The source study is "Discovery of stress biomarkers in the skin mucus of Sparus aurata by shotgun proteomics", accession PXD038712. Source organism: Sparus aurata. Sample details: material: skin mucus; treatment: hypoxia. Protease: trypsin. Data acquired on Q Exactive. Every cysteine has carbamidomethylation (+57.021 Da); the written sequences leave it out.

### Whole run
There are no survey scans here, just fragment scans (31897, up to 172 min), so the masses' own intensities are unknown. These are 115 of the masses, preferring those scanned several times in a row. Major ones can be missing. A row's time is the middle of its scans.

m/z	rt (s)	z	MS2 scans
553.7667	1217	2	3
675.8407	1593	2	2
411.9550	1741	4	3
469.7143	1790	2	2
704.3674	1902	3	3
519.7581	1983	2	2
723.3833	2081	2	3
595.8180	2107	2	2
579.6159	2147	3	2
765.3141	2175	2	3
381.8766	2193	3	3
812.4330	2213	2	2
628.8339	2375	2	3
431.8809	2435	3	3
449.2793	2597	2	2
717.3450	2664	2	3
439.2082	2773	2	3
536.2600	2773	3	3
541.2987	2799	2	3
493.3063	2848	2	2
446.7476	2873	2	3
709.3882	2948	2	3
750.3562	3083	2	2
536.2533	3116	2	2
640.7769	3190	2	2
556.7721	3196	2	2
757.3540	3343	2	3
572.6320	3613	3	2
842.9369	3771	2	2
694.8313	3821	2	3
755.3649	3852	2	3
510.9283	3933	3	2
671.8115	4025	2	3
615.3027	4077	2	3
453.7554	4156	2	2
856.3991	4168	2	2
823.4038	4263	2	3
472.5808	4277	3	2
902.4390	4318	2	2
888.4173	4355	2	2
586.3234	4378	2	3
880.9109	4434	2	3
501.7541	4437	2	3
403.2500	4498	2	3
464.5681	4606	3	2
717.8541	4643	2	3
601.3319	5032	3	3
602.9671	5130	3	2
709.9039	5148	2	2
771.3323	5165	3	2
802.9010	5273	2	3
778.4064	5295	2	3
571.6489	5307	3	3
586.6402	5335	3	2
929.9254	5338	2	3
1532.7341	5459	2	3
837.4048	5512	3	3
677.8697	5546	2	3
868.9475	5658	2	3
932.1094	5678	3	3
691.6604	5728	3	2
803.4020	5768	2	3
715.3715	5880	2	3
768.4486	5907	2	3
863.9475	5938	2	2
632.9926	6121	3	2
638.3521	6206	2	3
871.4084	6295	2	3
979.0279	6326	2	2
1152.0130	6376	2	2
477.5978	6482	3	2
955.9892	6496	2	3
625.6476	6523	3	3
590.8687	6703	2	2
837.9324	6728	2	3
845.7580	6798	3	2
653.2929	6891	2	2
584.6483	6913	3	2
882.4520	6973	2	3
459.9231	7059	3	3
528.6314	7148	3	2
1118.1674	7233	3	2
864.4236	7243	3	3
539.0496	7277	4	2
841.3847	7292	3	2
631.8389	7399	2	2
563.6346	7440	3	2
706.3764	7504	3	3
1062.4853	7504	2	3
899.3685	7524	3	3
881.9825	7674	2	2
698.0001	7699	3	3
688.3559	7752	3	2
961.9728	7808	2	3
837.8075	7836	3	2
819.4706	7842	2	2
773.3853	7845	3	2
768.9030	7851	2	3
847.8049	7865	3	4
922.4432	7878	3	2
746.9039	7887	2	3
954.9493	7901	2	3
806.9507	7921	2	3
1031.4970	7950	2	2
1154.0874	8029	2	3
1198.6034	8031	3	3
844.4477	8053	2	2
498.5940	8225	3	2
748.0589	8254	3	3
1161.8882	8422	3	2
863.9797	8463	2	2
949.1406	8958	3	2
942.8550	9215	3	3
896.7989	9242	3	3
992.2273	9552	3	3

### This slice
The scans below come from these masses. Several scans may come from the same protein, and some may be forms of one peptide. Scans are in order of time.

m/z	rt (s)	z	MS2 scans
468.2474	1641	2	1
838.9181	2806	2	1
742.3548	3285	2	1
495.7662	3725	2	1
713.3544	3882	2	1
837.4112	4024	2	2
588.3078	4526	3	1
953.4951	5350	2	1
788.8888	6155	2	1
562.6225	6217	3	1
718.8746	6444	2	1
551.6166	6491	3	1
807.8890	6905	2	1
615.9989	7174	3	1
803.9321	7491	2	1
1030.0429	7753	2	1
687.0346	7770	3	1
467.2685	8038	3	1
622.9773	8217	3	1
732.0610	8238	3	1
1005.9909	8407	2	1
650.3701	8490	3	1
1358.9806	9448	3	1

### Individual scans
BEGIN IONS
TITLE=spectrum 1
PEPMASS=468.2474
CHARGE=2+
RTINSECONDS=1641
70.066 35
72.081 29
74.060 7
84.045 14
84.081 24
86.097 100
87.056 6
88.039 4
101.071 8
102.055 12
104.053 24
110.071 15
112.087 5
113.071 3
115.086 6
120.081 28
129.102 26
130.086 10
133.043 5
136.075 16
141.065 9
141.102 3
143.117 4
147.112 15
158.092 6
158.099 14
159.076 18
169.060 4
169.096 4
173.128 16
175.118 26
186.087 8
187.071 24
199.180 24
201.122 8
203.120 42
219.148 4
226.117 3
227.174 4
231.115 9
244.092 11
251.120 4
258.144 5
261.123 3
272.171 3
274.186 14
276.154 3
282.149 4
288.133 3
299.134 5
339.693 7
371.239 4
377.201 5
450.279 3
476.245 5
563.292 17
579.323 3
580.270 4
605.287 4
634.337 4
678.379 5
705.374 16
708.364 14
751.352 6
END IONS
Labelled peaks: {"y1 +K": 147.112, "y2 +E": 276.154, "y3 +T": 377.201, "y6 +SGL": 634.337, "y7 +A": 705.374, "b2 +MV": 231.115, "y1-H2O": 129.102, "y1-NH3": 130.086, "y2-H2O": 258.144, "a2": 203.120, "imm. V": 72.081, "imm. T": 74.060, "imm. E-H2O": 84.045, "imm. K-NH3": 84.081, "imm. L/I": 86.097, "imm. E": 102.055, "imm. M": 104.053}
Possible identities:
1. MVASGLTEK - near certain
From: ATP-binding cassette sub-family F member 2 (ABCF2, A0A671YEQ8)

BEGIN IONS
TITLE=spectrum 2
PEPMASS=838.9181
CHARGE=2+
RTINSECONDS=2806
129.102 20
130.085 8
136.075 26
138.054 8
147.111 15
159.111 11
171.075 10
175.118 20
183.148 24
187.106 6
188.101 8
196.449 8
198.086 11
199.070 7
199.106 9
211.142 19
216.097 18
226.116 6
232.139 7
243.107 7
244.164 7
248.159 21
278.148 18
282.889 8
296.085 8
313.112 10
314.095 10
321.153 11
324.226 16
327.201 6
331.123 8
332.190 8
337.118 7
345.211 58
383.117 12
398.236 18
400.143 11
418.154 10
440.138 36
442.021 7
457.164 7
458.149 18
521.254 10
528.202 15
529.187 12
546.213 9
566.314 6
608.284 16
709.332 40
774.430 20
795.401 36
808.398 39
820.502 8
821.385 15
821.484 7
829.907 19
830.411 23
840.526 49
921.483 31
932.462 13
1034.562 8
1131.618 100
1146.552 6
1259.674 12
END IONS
Labelled peaks: {"y1 +K": 147.111, "y2 +T": 248.159, "y5 +SGE": 521.254, "y6 +S": 608.284, "y7 +T": 709.332, "y8 +V": 808.398, "y9 +I": 921.483, "y10 +I": 1034.562, "y11 +P": 1131.618, "y11²⁺": 566.314, "y13 +GA": 1259.674, "b2 +QS": 216.097, "b3 +D": 331.123, "b4 +S": 418.154, "b6 +GA": 546.213, "y1-H2O": 129.102, "y1-NH3": 130.085, "b2-H2O": 198.086, "b2-NH3": 199.070, "b3-H2O": 313.112, "b3-NH3": 314.095, "b4-H2O": 400.143, "b5-H2O": 457.164, "b5-NH3": 458.149, "b6-H2O": 528.202, "b6-NH3": 529.187, "a2": 188.101, "precursor-H2O²⁺": 829.907, "internal PI-CO": 183.148, "internal PI": 211.142, "internal GAP": 226.116, "internal PII": 324.226, "precursor-H2O²⁺ M+1": 830.411}
Possible identities:
1. QSDSGAPIIVTSSGETK - near certain
From: TOX high mobility group box family member 4 b (tox4b, A0A671XK88)

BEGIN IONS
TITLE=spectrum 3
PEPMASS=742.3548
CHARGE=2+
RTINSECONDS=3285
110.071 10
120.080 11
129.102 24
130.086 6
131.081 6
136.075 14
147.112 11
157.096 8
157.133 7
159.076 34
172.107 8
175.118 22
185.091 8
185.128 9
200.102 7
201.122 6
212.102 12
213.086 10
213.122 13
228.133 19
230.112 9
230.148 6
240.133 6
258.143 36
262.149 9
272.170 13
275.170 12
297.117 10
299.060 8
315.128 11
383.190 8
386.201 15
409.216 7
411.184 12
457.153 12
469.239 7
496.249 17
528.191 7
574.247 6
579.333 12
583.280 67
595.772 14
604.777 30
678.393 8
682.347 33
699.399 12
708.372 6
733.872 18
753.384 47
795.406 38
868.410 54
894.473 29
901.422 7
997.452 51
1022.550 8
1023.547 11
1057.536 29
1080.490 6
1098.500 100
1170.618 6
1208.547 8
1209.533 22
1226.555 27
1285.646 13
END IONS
Labelled peaks: {"y1 +R": 175.118, "y2 +S": 262.149, "y3 +F": 409.216, "y4 +S": 496.249, "y5 +S": 583.280, "y6 +V": 682.347, "y7 +A": 753.384, "y8 +D": 868.410, "y9 +E": 997.452, "y10 +T": 1098.500, "y11 +Q": 1226.555, "b2 +TG": 159.076, "b3 +V": 258.143, "b4 +Q": 386.201, "b9": 901.422, "y10-H2O": 1080.490, "y11-H2O": 1208.547, "y11-NH3": 1209.533, "y11-H2O²⁺": 604.777, "b3-H2O": 240.133, "b5-H2O": 469.239, "a2": 131.081, "a3": 230.148, "internal GV-CO": 129.102, "internal GV": 157.096, "internal QT-H2O": 212.102, "internal VQ": 228.133, "internal QT": 230.112, "imm. F": 120.080}
Possible identities:
1. TGVQTEDAVSSFSR - near certain
From: SKI3 subunit of superkiller complex (SKIC3, A0A671Y6Z5)

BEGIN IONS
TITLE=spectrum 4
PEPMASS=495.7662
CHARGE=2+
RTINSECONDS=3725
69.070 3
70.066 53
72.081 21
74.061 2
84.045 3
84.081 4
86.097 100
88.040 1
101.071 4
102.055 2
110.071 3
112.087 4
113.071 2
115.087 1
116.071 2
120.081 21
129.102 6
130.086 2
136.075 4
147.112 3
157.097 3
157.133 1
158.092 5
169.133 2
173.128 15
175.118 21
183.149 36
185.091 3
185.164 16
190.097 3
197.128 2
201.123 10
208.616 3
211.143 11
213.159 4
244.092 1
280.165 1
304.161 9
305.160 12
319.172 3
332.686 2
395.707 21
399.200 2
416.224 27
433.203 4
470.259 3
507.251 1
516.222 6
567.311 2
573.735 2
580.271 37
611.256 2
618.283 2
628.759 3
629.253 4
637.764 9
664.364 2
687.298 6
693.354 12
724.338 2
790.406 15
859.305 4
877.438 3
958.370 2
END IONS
Labelled peaks: {"y1 +R": 175.118, "y2 +E": 304.161, "y3 +E": 433.203, "y4 +F": 580.271, "y5 +I": 693.354, "y6 +P": 790.406, "y6²⁺": 395.707, "y7 +S": 877.438, "b2 +IS": 201.123, "y1-NH3": 158.092, "b3-H2O": 280.165, "a2": 173.128, "internal SP-CO": 157.097, "internal PI-CO": 183.149, "internal SP": 185.091, "internal PI": 211.143, "imm. P": 70.066, "imm. E-H2O": 84.045, "imm. L/I": 86.097, "imm. E": 102.055, "imm. R-NH3": 112.087, "imm. F": 120.081}
Possible identities:
1. ISPIFEER - near certain
From: Alpha-L-fucosidase (FUCA2, A0A671WFC5)

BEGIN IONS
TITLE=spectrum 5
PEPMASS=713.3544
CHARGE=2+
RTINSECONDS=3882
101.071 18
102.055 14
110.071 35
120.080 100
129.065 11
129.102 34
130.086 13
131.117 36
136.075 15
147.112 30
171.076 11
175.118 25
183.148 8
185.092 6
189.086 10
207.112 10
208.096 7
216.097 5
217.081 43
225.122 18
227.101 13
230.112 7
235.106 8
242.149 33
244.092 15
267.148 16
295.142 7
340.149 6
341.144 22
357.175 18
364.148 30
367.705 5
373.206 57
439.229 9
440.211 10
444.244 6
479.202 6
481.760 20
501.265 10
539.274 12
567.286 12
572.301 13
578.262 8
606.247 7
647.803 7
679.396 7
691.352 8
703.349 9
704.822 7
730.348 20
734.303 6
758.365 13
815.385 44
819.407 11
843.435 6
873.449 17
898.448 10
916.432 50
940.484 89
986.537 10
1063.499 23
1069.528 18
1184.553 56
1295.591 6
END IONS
Labelled peaks: {"y1 +R": 175.118, "y3 +TY": 439.229, "y4 +Q": 567.286, "y5 +Y": 730.348, "y6 +L": 843.435, "y7 +P": 940.484, "y8 +E": 1069.528, "y9 +D": 1184.553, "b2 +LQ": 242.149, "b3 +D": 357.175, "y10-NH3": 1295.591, "y10-H2O²⁺": 647.803, "b2-NH3": 225.122, "b3-NH3": 340.149, "imm. Q": 101.071, "imm. E": 102.055, "imm. Y": 136.075}
Possible identities:
1. LQDEPLYQTYR - near certain
From: Rho guanine nucleotide exchange factor 15b (arhgef15b, A0A671VR00)

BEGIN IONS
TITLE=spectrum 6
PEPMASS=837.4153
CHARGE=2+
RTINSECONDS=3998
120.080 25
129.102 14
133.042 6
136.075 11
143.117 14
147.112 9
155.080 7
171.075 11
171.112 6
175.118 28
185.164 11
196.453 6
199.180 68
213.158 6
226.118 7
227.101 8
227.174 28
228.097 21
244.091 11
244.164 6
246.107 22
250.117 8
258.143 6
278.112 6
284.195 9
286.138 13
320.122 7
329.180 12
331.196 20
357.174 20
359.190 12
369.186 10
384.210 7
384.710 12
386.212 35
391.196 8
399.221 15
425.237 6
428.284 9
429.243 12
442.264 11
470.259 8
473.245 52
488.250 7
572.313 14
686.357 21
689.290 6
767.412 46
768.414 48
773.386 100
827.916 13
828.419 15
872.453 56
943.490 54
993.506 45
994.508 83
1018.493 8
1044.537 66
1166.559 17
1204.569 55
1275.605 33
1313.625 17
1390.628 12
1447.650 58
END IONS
Labelled peaks: {"y1 +R": 175.118, "y3 +PN": 386.212, "y4 +S": 473.245, "y5 +V": 572.313, "y6 +N": 686.357, "y7 +S": 773.386, "y8 +V": 872.453, "y9 +A": 943.490, "y10 +T": 1044.537, "y11 +C": 1204.569, "y12 +A": 1275.605, "y13 +D": 1390.628, "y14 +G": 1447.650, "b2 +LL": 227.174, "b3 +G": 284.195, "b4 +D": 399.221, "b5 +A": 470.259, "y3-NH3": 369.186, "a2": 199.180, "a5": 442.264, "internal LG-CO": 143.117, "internal LG": 171.112, "internal GDA": 244.091, "internal AVS": 258.143, "internal LGD": 286.138, "internal LGDA": 357.174, "imm. C(cam)": 133.042}
Possible identities:
1. LLGDACTAVSNVSPNR - near certain
From: SKI3 subunit of superkiller complex (SKIC3, A0A671Y6Z5)
Another precursor seems to contribute: TSGIFGDPEPPAQAQR (2+, m/z 835.91): b3 246.107, b4 359.190, y7 767.412, y9 993.506

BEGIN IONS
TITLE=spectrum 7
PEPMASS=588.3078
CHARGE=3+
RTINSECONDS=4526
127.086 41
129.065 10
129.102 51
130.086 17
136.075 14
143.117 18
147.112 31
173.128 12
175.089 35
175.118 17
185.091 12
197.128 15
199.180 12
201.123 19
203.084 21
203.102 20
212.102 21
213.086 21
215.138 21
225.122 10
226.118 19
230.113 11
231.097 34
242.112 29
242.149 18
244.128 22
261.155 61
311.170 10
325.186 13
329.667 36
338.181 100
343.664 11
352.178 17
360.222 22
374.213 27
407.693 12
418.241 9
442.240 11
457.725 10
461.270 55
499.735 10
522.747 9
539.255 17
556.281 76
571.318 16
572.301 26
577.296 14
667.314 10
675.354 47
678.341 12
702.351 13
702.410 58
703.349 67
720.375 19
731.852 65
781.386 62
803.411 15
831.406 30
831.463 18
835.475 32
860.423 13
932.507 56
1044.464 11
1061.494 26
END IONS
Labelled peaks: {"y1 +K": 147.112, "y2 +N": 261.155, "y3 +V": 360.222, "y4 +T": 461.270, "y6 +IQ": 702.410, "y8 +TE": 932.507, "b4": 442.240, "b5 +N": 556.281, "b6 +F": 703.349, "b6²⁺": 352.178, "b7 +Q": 831.406, "b9 +TE": 1061.494, "b12²⁺ +IQT": 702.351, "y1-H2O": 129.102, "y1-NH3": 130.086, "y2-NH3": 244.128, "y5-H2O": 571.318, "y5-NH3": 572.301, "b5-NH3": 539.255, "b6-NH3²⁺": 343.664, "b7-NH3²⁺": 407.693, "b8-H2O²⁺": 457.725, "b9-NH3": 1044.464, "a2": 143.117, "a6": 675.354, "a7": 803.411, "internal TV-CO": 173.128, "internal TV": 201.123, "internal TE-CO": 203.102, "internal QT-H2O": 212.102, "internal TE-H2O": 213.086, "internal QT": 230.113, "internal TE": 231.097, "internal IQ": 242.149}
Possible identities:
1. GLRDNFQTEIQTVNK - near certain
From: Aspartate--tRNA ligase, cytoplasmic (DARS1, A0A671XKG4)

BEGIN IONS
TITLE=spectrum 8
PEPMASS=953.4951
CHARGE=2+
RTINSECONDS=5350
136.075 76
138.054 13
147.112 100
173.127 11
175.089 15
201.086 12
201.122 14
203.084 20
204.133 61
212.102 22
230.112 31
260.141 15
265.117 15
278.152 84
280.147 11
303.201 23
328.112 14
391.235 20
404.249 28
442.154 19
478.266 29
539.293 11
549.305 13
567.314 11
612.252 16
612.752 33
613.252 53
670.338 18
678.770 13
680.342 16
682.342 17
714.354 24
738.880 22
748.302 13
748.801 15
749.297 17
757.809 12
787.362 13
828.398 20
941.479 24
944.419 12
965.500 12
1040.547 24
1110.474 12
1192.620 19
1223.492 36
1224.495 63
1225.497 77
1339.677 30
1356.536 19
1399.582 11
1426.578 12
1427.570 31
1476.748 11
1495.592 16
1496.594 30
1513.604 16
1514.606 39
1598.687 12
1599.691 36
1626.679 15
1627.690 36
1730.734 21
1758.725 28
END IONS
Labelled peaks: {"y1 +K": 147.112, "y2 +G": 204.133, "y3 +V": 303.201, "y4 +T": 404.249, "y5 +Y": 567.314, "y9": 965.500, "y11 +NI": 1192.620, "y13 +HF": 1476.748, "y13²⁺": 738.880, "b3 +GAT": 230.112, "b7": 714.354, "b8 +N": 828.398, "b9 +I": 941.479, "b10 +V": 1040.547, "b13 +NNA": 1339.677, "b13²⁺": 670.338, "y5-H2O": 549.305, "b3-H2O": 212.102, "imm. Y": 136.075}
Possible identities:
1. GATLSHFNIVNNAYTVGK - near certain
From: Medium-chain acyl-CoA ligase ACSF2, mitochondrial (ACSF2, A0A671YHJ5)
Another precursor seems to contribute: MAEQAERYEDMASLMK (2+, m/z 951.92): b2 203.084, y2 278.152, y3 391.235, y4 478.266, y6 680.342, b10 1223.492

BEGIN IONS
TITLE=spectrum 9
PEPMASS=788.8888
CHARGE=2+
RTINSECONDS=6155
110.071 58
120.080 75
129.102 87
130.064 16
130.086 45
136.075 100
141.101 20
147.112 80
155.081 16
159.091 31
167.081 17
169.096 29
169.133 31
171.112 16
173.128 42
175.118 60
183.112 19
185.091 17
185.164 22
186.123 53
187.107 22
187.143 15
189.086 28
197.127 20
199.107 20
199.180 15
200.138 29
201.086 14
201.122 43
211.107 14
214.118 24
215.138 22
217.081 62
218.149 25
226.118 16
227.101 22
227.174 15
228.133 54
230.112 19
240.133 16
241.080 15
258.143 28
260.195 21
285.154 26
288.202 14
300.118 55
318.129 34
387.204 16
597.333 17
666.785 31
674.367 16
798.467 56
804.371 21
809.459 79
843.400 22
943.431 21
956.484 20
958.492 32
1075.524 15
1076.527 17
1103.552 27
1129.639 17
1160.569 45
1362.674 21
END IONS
Labelled peaks: {"y1 +K": 147.112, "y2 +A": 218.149, "y5 +HLE": 597.333, "y7 +MD": 843.400, "y8 +I": 956.484, "y9 +F": 1103.552, "y10 +G": 1160.569, "b2 +SE": 217.081, "b3 +T": 318.129, "y1-H2O": 129.102, "y1-NH3": 130.086, "y2-H2O": 200.138, "y2-NH3": 201.122, "b3-H2O": 300.118, "a2": 189.086, "internal TVG-H2O": 240.133, "internal TVG": 258.143, "imm. H": 110.071, "imm. F": 120.080}
Possible identities:
1. SETVGFIMDHLEAK - near certain
From: Medium-chain acyl-CoA ligase ACSF2, mitochondrial (ACSF2, A0A671YHJ5)

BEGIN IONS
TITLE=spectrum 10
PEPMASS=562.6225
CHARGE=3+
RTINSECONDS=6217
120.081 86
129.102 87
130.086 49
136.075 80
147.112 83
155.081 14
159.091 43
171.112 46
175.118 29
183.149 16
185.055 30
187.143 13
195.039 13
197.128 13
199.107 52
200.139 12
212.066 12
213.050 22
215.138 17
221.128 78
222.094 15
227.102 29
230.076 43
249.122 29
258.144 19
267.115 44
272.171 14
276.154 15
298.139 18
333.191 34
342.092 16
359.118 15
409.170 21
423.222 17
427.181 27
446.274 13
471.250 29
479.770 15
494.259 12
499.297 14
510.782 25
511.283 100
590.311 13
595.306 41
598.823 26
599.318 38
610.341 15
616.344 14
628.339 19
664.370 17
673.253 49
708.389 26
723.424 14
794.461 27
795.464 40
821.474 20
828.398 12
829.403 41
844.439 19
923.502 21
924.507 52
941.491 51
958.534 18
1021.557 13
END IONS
Labelled peaks: {"y1 +K": 147.112, "y2 +E": 276.154, "y3 +F": 423.222, "y4 +A": 494.259, "y5 +T": 595.306, "y6 +I": 708.389, "y7 +L": 821.474, "y8 +H": 958.534, "y8²⁺": 479.770, "y11²⁺ +IQQ": 664.370, "b2 +DN": 230.076, "b3 +E": 359.118, "y1-H2O": 129.102, "y1-NH3": 130.086, "y2-H2O": 258.144, "y10-H2O²⁺": 598.823, "y10-NH3²⁺": 599.318, "b2-H2O": 212.066, "b2-NH3": 213.050, "b3-NH3": 342.092, "imm. F": 120.081}
Possible identities:
1. DNEIQQHLITAFEK - near certain
From: SKI3 subunit of superkiller complex (SKIC3, A0A671Y6Z5)

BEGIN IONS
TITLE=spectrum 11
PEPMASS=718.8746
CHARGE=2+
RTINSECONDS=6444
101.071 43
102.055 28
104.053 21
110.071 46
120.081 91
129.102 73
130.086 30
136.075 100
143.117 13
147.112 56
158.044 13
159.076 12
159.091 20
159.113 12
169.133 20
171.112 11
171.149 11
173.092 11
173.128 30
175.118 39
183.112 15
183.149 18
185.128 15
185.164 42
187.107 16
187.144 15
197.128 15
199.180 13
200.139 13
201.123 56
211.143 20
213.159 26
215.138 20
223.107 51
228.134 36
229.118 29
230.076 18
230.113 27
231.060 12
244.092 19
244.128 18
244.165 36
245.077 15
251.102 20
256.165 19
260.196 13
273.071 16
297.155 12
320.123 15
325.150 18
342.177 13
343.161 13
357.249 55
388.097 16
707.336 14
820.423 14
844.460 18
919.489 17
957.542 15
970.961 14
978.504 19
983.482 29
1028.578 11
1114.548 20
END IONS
Labelled peaks: {"y1 +K": 147.112, "y2 +I": 260.196, "y3 +P": 357.249, "y7": 844.460, "y8 +L": 957.542, "y9 +A": 1028.578, "b2 +SY": 251.102, "y1-H2O": 129.102, "y1-NH3": 130.086, "b3-H2O": 320.123, "a2": 223.107, "internal SAA": 230.113, "internal AAL": 256.165, "imm. Q": 101.071, "imm. M": 104.053, "imm. Y": 136.075}
Possible identities:
1. SYSAALMDQIPIK - near certain
From: Integrator complex subunit 2 (INTS2, A0A671VFL8)

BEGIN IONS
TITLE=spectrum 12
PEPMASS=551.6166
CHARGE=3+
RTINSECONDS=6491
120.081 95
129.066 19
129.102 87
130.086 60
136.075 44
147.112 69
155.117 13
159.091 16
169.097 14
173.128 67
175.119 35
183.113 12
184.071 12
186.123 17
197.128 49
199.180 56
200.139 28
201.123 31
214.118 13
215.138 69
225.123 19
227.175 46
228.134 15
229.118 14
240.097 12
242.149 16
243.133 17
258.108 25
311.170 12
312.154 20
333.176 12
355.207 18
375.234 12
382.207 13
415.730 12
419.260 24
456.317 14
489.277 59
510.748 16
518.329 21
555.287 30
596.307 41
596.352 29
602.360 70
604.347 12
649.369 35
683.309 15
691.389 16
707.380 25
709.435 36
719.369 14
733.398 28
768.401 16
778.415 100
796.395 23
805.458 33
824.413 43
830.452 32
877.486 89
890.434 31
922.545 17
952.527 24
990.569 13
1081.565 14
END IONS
Labelled peaks: {"y1 +K": 147.112, "y3 +HA": 355.207, "y5 +LQ": 596.352, "y6 +L": 709.435, "y8 +NV": 922.545, "y1-H2O": 129.102, "y1-NH3": 130.086, "y2-H2O": 200.139, "y2-NH3": 201.123}
Possible identities:
1. NDQELMNVLLQHAK - very likely
From: SKI3 subunit of superkiller complex (SKIC3, A0A671Y6Z5)
Another precursor seems to contribute: EISIQEFGVMVSGKK (3+, m/z 551.30): b2 243.133, y4 419.260, y5 518.329, y6 649.369, y8 805.458, y9 952.527, y10 1081.565

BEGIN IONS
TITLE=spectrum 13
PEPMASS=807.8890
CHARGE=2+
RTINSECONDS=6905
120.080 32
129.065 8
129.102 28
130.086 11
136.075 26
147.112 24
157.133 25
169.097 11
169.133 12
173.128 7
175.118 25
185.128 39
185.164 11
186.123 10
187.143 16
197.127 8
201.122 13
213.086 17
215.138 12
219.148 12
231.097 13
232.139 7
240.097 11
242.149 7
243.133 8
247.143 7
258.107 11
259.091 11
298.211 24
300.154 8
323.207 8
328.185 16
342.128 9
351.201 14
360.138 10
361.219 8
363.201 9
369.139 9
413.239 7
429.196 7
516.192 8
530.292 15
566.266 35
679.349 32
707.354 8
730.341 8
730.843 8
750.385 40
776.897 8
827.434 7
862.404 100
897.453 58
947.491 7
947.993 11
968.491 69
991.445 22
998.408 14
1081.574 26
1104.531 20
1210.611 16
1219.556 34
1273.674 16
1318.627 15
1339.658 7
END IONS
Labelled peaks: {"y1 +R": 175.118, "y2 +G": 232.139, "y5 +GNY": 566.266, "y6 +L": 679.349, "y7 +A": 750.385, "y8 +F": 897.453, "y9 +A": 968.491, "y10 +L": 1081.574, "y11 +E": 1210.611, "y12 +E": 1339.658, "b3-H2O": 258.107, "b5-H2O": 516.192, "internal ALG": 242.149, "internal TEE-H2O": 342.128, "internal TEE": 360.138, "imm. F": 120.080, "imm. Y": 136.075}
Possible identities:
1. SSTEELAFALGNYGR - near certain
From: SKI3 subunit of superkiller complex (SKIC3, A0A671Y6Z5)
Another precursor seems to contribute: ALLVDLEPGTMDSVR (2+, m/z 808.42): b2 185.128, b3 298.211, y3 361.219, y8 862.404, y9 991.445, y10 1104.531, y11 1219.556, y12 1318.627

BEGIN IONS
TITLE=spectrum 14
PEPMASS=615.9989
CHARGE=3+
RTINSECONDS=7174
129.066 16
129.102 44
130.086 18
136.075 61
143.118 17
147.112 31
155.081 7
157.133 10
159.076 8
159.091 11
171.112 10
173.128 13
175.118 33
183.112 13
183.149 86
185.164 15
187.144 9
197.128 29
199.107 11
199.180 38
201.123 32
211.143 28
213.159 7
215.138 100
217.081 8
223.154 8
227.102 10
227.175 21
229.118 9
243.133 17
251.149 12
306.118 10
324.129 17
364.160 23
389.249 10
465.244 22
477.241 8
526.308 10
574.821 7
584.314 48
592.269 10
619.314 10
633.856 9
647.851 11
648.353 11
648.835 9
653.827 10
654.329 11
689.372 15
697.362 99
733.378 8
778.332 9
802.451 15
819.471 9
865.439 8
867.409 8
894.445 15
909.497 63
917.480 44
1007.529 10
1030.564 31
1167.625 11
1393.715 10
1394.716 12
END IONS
Labelled peaks: {"y1 +R": 175.118, "y3 +LT": 389.249, "y4 +H": 526.308, "y5 +Y": 689.372, "y6 +I": 802.451, "y7 +D": 917.480, "y8 +I": 1030.564, "y9 +H": 1167.625, "y9²⁺": 584.314, "y10²⁺ +E": 648.835, "y11 +P": 1393.715, "y11²⁺": 697.362, "b2 +EI": 243.133, "a2": 215.138, "internal PEH": 364.160, "internal IPEH": 477.241, "internal PEHID": 592.269, "imm. Y": 136.075, "y11 M+1": 1394.716}
Possible identities:
1. EIPIPEHIDIYHLTR - near certain
From: ATP-binding cassette sub-family F member 2 (ABCF2, A0A671YEQ8)

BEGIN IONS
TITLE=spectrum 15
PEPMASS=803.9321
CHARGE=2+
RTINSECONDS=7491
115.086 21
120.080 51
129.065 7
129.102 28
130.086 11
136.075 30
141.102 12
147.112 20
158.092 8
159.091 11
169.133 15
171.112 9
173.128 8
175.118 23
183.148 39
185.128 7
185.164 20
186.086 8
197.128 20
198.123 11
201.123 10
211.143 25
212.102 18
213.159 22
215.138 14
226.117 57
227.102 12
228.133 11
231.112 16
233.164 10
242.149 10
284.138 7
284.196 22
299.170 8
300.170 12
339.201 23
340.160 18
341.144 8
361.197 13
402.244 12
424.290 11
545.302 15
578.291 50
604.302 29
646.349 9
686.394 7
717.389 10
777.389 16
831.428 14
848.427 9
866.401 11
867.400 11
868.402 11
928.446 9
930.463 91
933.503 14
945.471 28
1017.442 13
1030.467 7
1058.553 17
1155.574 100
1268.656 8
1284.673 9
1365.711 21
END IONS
Labelled peaks: {"y1 +R": 175.118, "y2 +W": 361.197, "y7": 930.463, "y9 +PQ": 1155.574, "y9²⁺": 578.291, "y10 +L": 1268.656, "y11 +P": 1365.711, "b2 +AG": 129.065, "b3 +I": 242.149, "b4 +P": 339.201, "y1-NH3": 158.092, "imm. W": 159.091}
Possible identities:
1. AGIPLPQPTLEEWR - near certain
From: Rho guanine nucleotide exchange factor 15b (arhgef15b, A0A671VR00)

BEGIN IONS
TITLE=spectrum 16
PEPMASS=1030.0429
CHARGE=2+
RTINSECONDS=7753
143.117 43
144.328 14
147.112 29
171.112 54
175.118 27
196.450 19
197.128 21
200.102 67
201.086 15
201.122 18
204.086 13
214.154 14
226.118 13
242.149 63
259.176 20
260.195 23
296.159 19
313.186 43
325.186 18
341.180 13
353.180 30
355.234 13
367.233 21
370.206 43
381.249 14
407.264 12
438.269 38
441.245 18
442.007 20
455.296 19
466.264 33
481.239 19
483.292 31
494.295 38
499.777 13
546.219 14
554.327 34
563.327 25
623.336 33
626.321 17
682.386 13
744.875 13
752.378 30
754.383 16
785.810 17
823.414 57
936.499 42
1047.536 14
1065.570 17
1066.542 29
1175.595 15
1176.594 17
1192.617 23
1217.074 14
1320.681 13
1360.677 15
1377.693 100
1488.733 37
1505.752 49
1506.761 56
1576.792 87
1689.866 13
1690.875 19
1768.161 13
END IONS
Labelled peaks: {"y1 +K": 147.112, "y2 +L": 260.195, "y3 +F": 407.264, "y4 +S": 494.295, "y5 +E": 623.336, "y6 +E": 752.378, "y7 +A": 823.414, "y8 +L": 936.499, "y10 +QQ": 1192.617, "y11 +Q": 1320.681, "y12 +G": 1377.693, "y13 +Q": 1505.752, "y14 +A": 1576.792, "y15 +L": 1689.866, "b2 +GL": 171.112, "b3 +A": 242.149, "b4 +Q": 370.206, "b5 +L": 483.292, "b6 +A": 554.327, "b7 +Q": 682.386, "y9-NH3": 1047.536, "y10-NH3": 1175.595, "y12-NH3": 1360.677, "y13-NH3": 1488.733, "b4-NH3": 353.180, "b5-NH3": 466.264, "a2": 143.117, "a3": 214.154, "a5": 455.296, "internal AQ": 200.102, "internal AE": 201.086, "internal LAQ": 313.186, "internal QLAQ": 441.245, "y10-NH3 M+1": 1176.594, "y13 M+1": 1506.761, "y15 M+1": 1690.875}
Possible identities:
1. GLAQLAQGQQQLAEESFLK - near certain
From: SKI3 subunit of superkiller complex (SKIC3, A0A671Y6Z5)

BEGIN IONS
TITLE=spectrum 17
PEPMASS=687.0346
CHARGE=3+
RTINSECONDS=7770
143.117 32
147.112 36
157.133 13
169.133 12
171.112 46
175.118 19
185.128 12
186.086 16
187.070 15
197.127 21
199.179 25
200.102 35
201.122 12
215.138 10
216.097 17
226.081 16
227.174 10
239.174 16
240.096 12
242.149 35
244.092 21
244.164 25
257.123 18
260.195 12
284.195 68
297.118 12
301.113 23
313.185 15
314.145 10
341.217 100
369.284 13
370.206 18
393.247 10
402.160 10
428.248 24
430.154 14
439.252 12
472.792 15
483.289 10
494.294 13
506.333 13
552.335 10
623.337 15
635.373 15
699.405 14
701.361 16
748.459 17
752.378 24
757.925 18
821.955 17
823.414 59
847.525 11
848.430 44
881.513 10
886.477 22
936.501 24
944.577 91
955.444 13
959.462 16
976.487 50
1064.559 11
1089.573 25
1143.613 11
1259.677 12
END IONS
Same neutral mass as scan 16, at another charge and at about the same time. The peaks in common include that scan's b5, y1, y2, y4, y5, y6, y7 and y8.
Labelled peaks: {"y1 +K": 147.112, "y2 +L": 260.195, "y4 +SF": 494.294, "y5 +E": 623.337, "y6 +E": 752.378, "y7 +A": 823.414, "y8 +L": 936.501, "y9 +Q": 1064.559, "b2 +GL": 171.112, "b3 +A": 242.149, "b4 +Q": 370.206, "b5 +L": 483.289, "a2": 143.117, "internal AQG": 257.123, "internal LAQ": 313.185, "internal QGQ": 314.145}
Possible identities:
1. GLAQLAQGQQQLAEESFLK - near certain
From: SKI3 subunit of superkiller complex (SKIC3, A0A671Y6Z5)

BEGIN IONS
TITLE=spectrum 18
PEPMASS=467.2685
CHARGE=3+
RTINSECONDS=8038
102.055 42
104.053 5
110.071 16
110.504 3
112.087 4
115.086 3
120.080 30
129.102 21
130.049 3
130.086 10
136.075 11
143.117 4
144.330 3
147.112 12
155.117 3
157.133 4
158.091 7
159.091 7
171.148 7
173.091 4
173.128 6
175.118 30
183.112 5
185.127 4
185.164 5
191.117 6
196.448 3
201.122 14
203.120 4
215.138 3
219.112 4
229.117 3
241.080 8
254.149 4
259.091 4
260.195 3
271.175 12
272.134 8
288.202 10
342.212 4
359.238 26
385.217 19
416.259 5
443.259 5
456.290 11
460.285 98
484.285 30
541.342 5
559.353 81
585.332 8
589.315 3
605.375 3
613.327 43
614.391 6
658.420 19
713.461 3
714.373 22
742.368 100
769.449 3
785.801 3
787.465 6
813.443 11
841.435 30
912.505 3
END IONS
Labelled peaks: {"y1 +R": 175.118, "y2 +L": 288.202, "y3 +A": 359.238, "y4 +T": 460.285, "y5 +V": 559.353, "y6 +V": 658.420, "y7 +E": 787.465, "b2 +RD": 272.134, "b3 +L": 385.217, "b4 +V": 484.285, "b5 +E": 613.327, "b6 +E": 742.368, "b7 +V": 841.435, "y1-NH3": 158.091, "y2-NH3": 271.175, "y3-NH3": 342.212, "y4-NH3": 443.259, "y5-H2O": 541.342, "y7-H2O": 769.449, "a4": 456.290, "a5": 585.332, "a6": 714.373, "a7": 813.443, "internal AL-CO": 157.133, "internal TA": 173.091, "internal VT-CO": 173.128, "internal VT-H2O": 183.112, "internal AL": 185.127, "internal VT": 201.122, "internal DL": 229.117, "internal EE-H2O": 241.080, "internal EE": 259.091, "imm. E": 102.055, "imm. R-NH3": 112.087}
Possible identities:
1. RDLVEEVVTALR - near certain
From: Alpha-L-fucosidase (FUCA2, A0A671WFC5)

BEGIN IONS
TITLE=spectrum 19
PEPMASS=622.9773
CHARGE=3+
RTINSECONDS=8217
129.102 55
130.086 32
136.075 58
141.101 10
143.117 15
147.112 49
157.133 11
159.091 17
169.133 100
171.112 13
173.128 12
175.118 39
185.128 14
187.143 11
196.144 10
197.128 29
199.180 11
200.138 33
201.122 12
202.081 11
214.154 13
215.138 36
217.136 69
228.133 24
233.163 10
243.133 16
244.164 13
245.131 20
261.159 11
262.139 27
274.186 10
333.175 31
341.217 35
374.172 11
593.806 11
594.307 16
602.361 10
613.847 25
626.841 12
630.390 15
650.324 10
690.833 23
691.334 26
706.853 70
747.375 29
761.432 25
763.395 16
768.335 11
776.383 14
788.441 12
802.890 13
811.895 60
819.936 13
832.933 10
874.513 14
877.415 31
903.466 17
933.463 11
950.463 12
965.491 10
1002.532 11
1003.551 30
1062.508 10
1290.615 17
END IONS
Labelled peaks: {"y1 +K": 147.112, "y2 +D": 262.139, "y3 +A": 333.175, "y11²⁺": 690.833, "y12²⁺ +L": 747.375, "y13²⁺ +E": 811.895, "y14²⁺ +M": 877.415, "b2 +LM": 245.131, "b3 +E": 374.172, "b5 +LY": 650.324, "y1-H2O": 129.102, "y1-NH3": 130.086, "y13-H2O²⁺": 802.890, "a2": 217.136, "imm. Y": 136.075, "y11²⁺ M+1": 691.334}
Possible identities:
1. LMELYERLEELDADK - near certain
From: ATP-binding cassette sub-family F member 2 (ABCF2, A0A671YEQ8)

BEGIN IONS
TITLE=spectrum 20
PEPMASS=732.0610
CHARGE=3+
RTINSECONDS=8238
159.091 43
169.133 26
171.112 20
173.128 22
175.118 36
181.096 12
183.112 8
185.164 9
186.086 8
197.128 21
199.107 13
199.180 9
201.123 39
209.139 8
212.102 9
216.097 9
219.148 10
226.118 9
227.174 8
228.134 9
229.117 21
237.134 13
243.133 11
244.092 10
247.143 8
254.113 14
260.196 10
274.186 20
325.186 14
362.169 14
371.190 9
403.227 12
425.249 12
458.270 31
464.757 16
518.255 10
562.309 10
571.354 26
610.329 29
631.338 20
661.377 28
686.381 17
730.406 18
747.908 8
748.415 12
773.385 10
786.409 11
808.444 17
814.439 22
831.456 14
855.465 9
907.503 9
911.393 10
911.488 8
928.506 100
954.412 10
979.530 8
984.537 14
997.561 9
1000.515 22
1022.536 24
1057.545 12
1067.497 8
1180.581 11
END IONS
Labelled peaks: {"y1 +R": 175.118, "y2 +V": 274.186, "y4 +PS": 458.270, "y5 +L": 571.354, "y6 +D": 686.381, "y7 +Q": 814.439, "y8 +W": 1000.515, "b4": 371.190, "b3-H2O": 254.113, "internal PVQ": 325.186, "imm. W": 159.091}
Possible identities:
1. SSPVPTPVQSTLWQDLPSVR - very likely
From: Rho guanine nucleotide exchange factor 15b (arhgef15b, A0A671VR00)

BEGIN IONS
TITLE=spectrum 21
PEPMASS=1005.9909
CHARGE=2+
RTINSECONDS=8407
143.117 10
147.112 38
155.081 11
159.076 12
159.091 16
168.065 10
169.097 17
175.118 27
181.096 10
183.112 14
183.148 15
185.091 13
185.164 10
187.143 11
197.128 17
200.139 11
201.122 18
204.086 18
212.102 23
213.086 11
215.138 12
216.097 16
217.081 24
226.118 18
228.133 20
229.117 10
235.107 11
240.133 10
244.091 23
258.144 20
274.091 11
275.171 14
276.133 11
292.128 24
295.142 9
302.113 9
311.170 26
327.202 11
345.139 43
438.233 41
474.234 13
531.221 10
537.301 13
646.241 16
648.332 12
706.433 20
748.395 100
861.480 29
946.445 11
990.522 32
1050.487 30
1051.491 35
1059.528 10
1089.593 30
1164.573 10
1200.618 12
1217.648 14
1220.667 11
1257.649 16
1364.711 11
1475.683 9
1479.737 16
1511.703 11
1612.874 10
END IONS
Labelled peaks: {"y1 +K": 147.112, "y2 +Q": 275.171, "y3 +Y": 438.233, "y4 +V": 537.301, "y6 +PN": 748.395, "y7 +L": 861.480, "y8 +E": 990.522, "y9 +V": 1089.593, "y10 +Q": 1217.648, "y11 +F": 1364.711, "y12 +D": 1479.737, "b2 +TD": 217.081, "b3 +Q": 345.139, "b4 +W": 531.221, "b5 +D": 646.241, "y2-NH3": 258.144, "y10-NH3": 1200.618, "y15-NH3²⁺": 946.445, "internal QV-CO": 200.139, "internal VE-CO": 201.122, "internal PN": 212.102, "internal DQ-CO": 216.097, "internal QV": 228.133, "internal VE": 229.117, "internal DQ": 244.091, "internal FQ": 276.133, "internal YQ": 292.128, "internal WD": 302.113, "internal PNV": 311.170, "internal PNVY": 474.234, "imm. W": 159.091}
Possible identities:
1. TDQWDFQVELPNVYQK at M+1 - near certain
From: SKI3 subunit of superkiller complex (SKIC3, A0A671Y6Z5)

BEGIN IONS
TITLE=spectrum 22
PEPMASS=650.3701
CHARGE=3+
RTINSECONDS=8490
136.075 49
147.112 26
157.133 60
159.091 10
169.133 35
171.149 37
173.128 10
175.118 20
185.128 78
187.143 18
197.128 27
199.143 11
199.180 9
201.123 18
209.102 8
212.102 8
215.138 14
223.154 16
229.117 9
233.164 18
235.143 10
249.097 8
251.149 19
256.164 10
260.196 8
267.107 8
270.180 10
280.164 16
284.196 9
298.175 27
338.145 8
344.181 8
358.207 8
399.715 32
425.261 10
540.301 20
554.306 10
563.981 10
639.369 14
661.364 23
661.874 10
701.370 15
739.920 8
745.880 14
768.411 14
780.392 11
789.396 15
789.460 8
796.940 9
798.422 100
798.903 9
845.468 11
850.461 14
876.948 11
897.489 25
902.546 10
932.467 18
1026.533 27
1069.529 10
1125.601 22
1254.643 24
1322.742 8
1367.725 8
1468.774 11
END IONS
Labelled peaks: -
Possible identities: unidentified

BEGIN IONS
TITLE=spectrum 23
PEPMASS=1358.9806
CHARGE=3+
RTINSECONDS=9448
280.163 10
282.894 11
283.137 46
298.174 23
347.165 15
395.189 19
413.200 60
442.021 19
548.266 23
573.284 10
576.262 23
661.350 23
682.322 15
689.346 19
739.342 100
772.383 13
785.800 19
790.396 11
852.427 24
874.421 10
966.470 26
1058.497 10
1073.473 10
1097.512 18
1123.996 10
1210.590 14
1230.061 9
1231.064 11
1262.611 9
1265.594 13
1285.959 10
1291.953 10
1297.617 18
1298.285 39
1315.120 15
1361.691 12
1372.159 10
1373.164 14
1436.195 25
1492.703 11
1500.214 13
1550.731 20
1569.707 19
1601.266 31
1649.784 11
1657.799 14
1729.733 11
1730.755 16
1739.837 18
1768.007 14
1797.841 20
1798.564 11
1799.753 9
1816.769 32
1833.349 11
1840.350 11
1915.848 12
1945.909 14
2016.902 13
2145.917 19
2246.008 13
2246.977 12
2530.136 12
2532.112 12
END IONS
Labelled peaks: {"y3 +DGR": 347.165, "y6 +PTH": 682.322, "y7 +G": 739.342, "y8 +I": 852.427, "y9 +N": 966.470, "y10 +M": 1097.512, "y11 +L": 1210.590, "y15": 1569.707, "y16 +C": 1729.733, "y17 +S": 1816.769, "y18 +V": 1915.848, "y19 +T": 2016.902, "y20 +E": 2145.917, "y20²⁺": 1073.473, "y23²⁺ +TLV": 1230.061, "y24 +A": 2530.136, "y24²⁺": 1265.594, "y25²⁺ +V": 1315.120, "y28²⁺ +EQL": 1500.214, "y29²⁺ +T": 1550.731, "y30²⁺ +T": 1601.266, "y31²⁺ +L": 1657.799, "y34²⁺ +SDY": 1840.350, "b3 +NAP": 283.137, "b8": 874.421, "y17-NH3": 1799.753, "b10-H2O": 1058.497, "internal PLS-H2O": 280.163, "internal PLS": 298.174, "internal PLSD": 413.200, "internal PLSDY": 576.262, "internal PLSDYL": 689.346}
Possible identities:
1. NAPLSDYLTTEQLVATLVETVSCGGNMLMNIGPTHDGR - very likely
From: Alpha-L-fucosidase (FUCA2, A0A671WFC5)

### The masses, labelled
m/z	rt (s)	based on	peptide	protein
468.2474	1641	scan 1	MVASGLTEK	ABCF2
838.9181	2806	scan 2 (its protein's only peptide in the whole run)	QSDSGAPIIVTSSGETK	tox4b (rests on one peptide)
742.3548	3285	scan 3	TGVQTEDAVSSFSR	SKIC3
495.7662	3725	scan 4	ISPIFEER	FUCA2
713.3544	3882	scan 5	LQDEPLYQTYR	arhgef15b
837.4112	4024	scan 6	LLGDACTAVSNVSPNR	SKIC3
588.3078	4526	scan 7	GLRDNFQTEIQTVNK	DARS1
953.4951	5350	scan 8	GATLSHFNIVNNAYTVGK	ACSF2
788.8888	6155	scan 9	SETVGFIMDHLEAK	ACSF2
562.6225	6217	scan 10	DNEIQQHLITAFEK	SKIC3
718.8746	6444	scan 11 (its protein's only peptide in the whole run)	SYSAALMDQIPIK	INTS2 (rests on one peptide)
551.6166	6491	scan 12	NDQELMNVLLQHAK	SKIC3
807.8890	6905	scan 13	SSTEELAFALGNYGR	SKIC3
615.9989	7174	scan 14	EIPIPEHIDIYHLTR	ABCF2
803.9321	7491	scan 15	AGIPLPQPTLEEWR	arhgef15b
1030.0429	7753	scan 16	GLAQLAQGQQQLAEESFLK	SKIC3
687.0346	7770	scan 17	GLAQLAQGQQQLAEESFLK	SKIC3
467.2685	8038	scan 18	RDLVEEVVTALR	FUCA2
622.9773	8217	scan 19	LMELYERLEELDADK	ABCF2
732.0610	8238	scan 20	SSPVPTPVQSTLWQDLPSVR	arhgef15b
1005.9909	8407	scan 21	TDQWDFQVELPNVYQK at M+1	SKIC3
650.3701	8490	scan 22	unknown	-
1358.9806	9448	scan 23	NAPLSDYLTTEQLVATLVETVSCGGNMLMNIGPTHDGR	FUCA2

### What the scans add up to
- Scans 1, 14 and 19: 3 peptides of ATP-binding cassette sub-family F member 2 (ABCF2, A0A671YEQ8). These scans cover residues 190-204, 244-258 and 421-429 of its 671 residues.
- Scans 3, 6, 10, 12, 13, 16, 17 and 21: 7 peptides of SKI3 subunit of superkiller complex (SKIC3, A0A671Y6Z5). These scans cover residues 87-102, 177-190, 252-265, 423-441, 714-729, 1012-1026 and 1538-1551 of its 1570 residues.
- Scans 4, 18 and 23: 3 peptides of Alpha-L-fucosidase (FUCA2, A0A671WFC5). These scans cover residues 151-162 and 299-344 of its 458 residues.
- Scans 5, 15 and 20: 3 peptides of Rho guanine nucleotide exchange factor 15b (arhgef15b, A0A671VR00). These scans cover residues 395-408, 505-515 and 563-582 of its 1027 residues.
- Scans 8 and 9: 2 peptides of Medium-chain acyl-CoA ligase ACSF2, mitochondrial (ACSF2, A0A671YHJ5). These scans cover residues 268-285 and 424-437 of its 613 residues.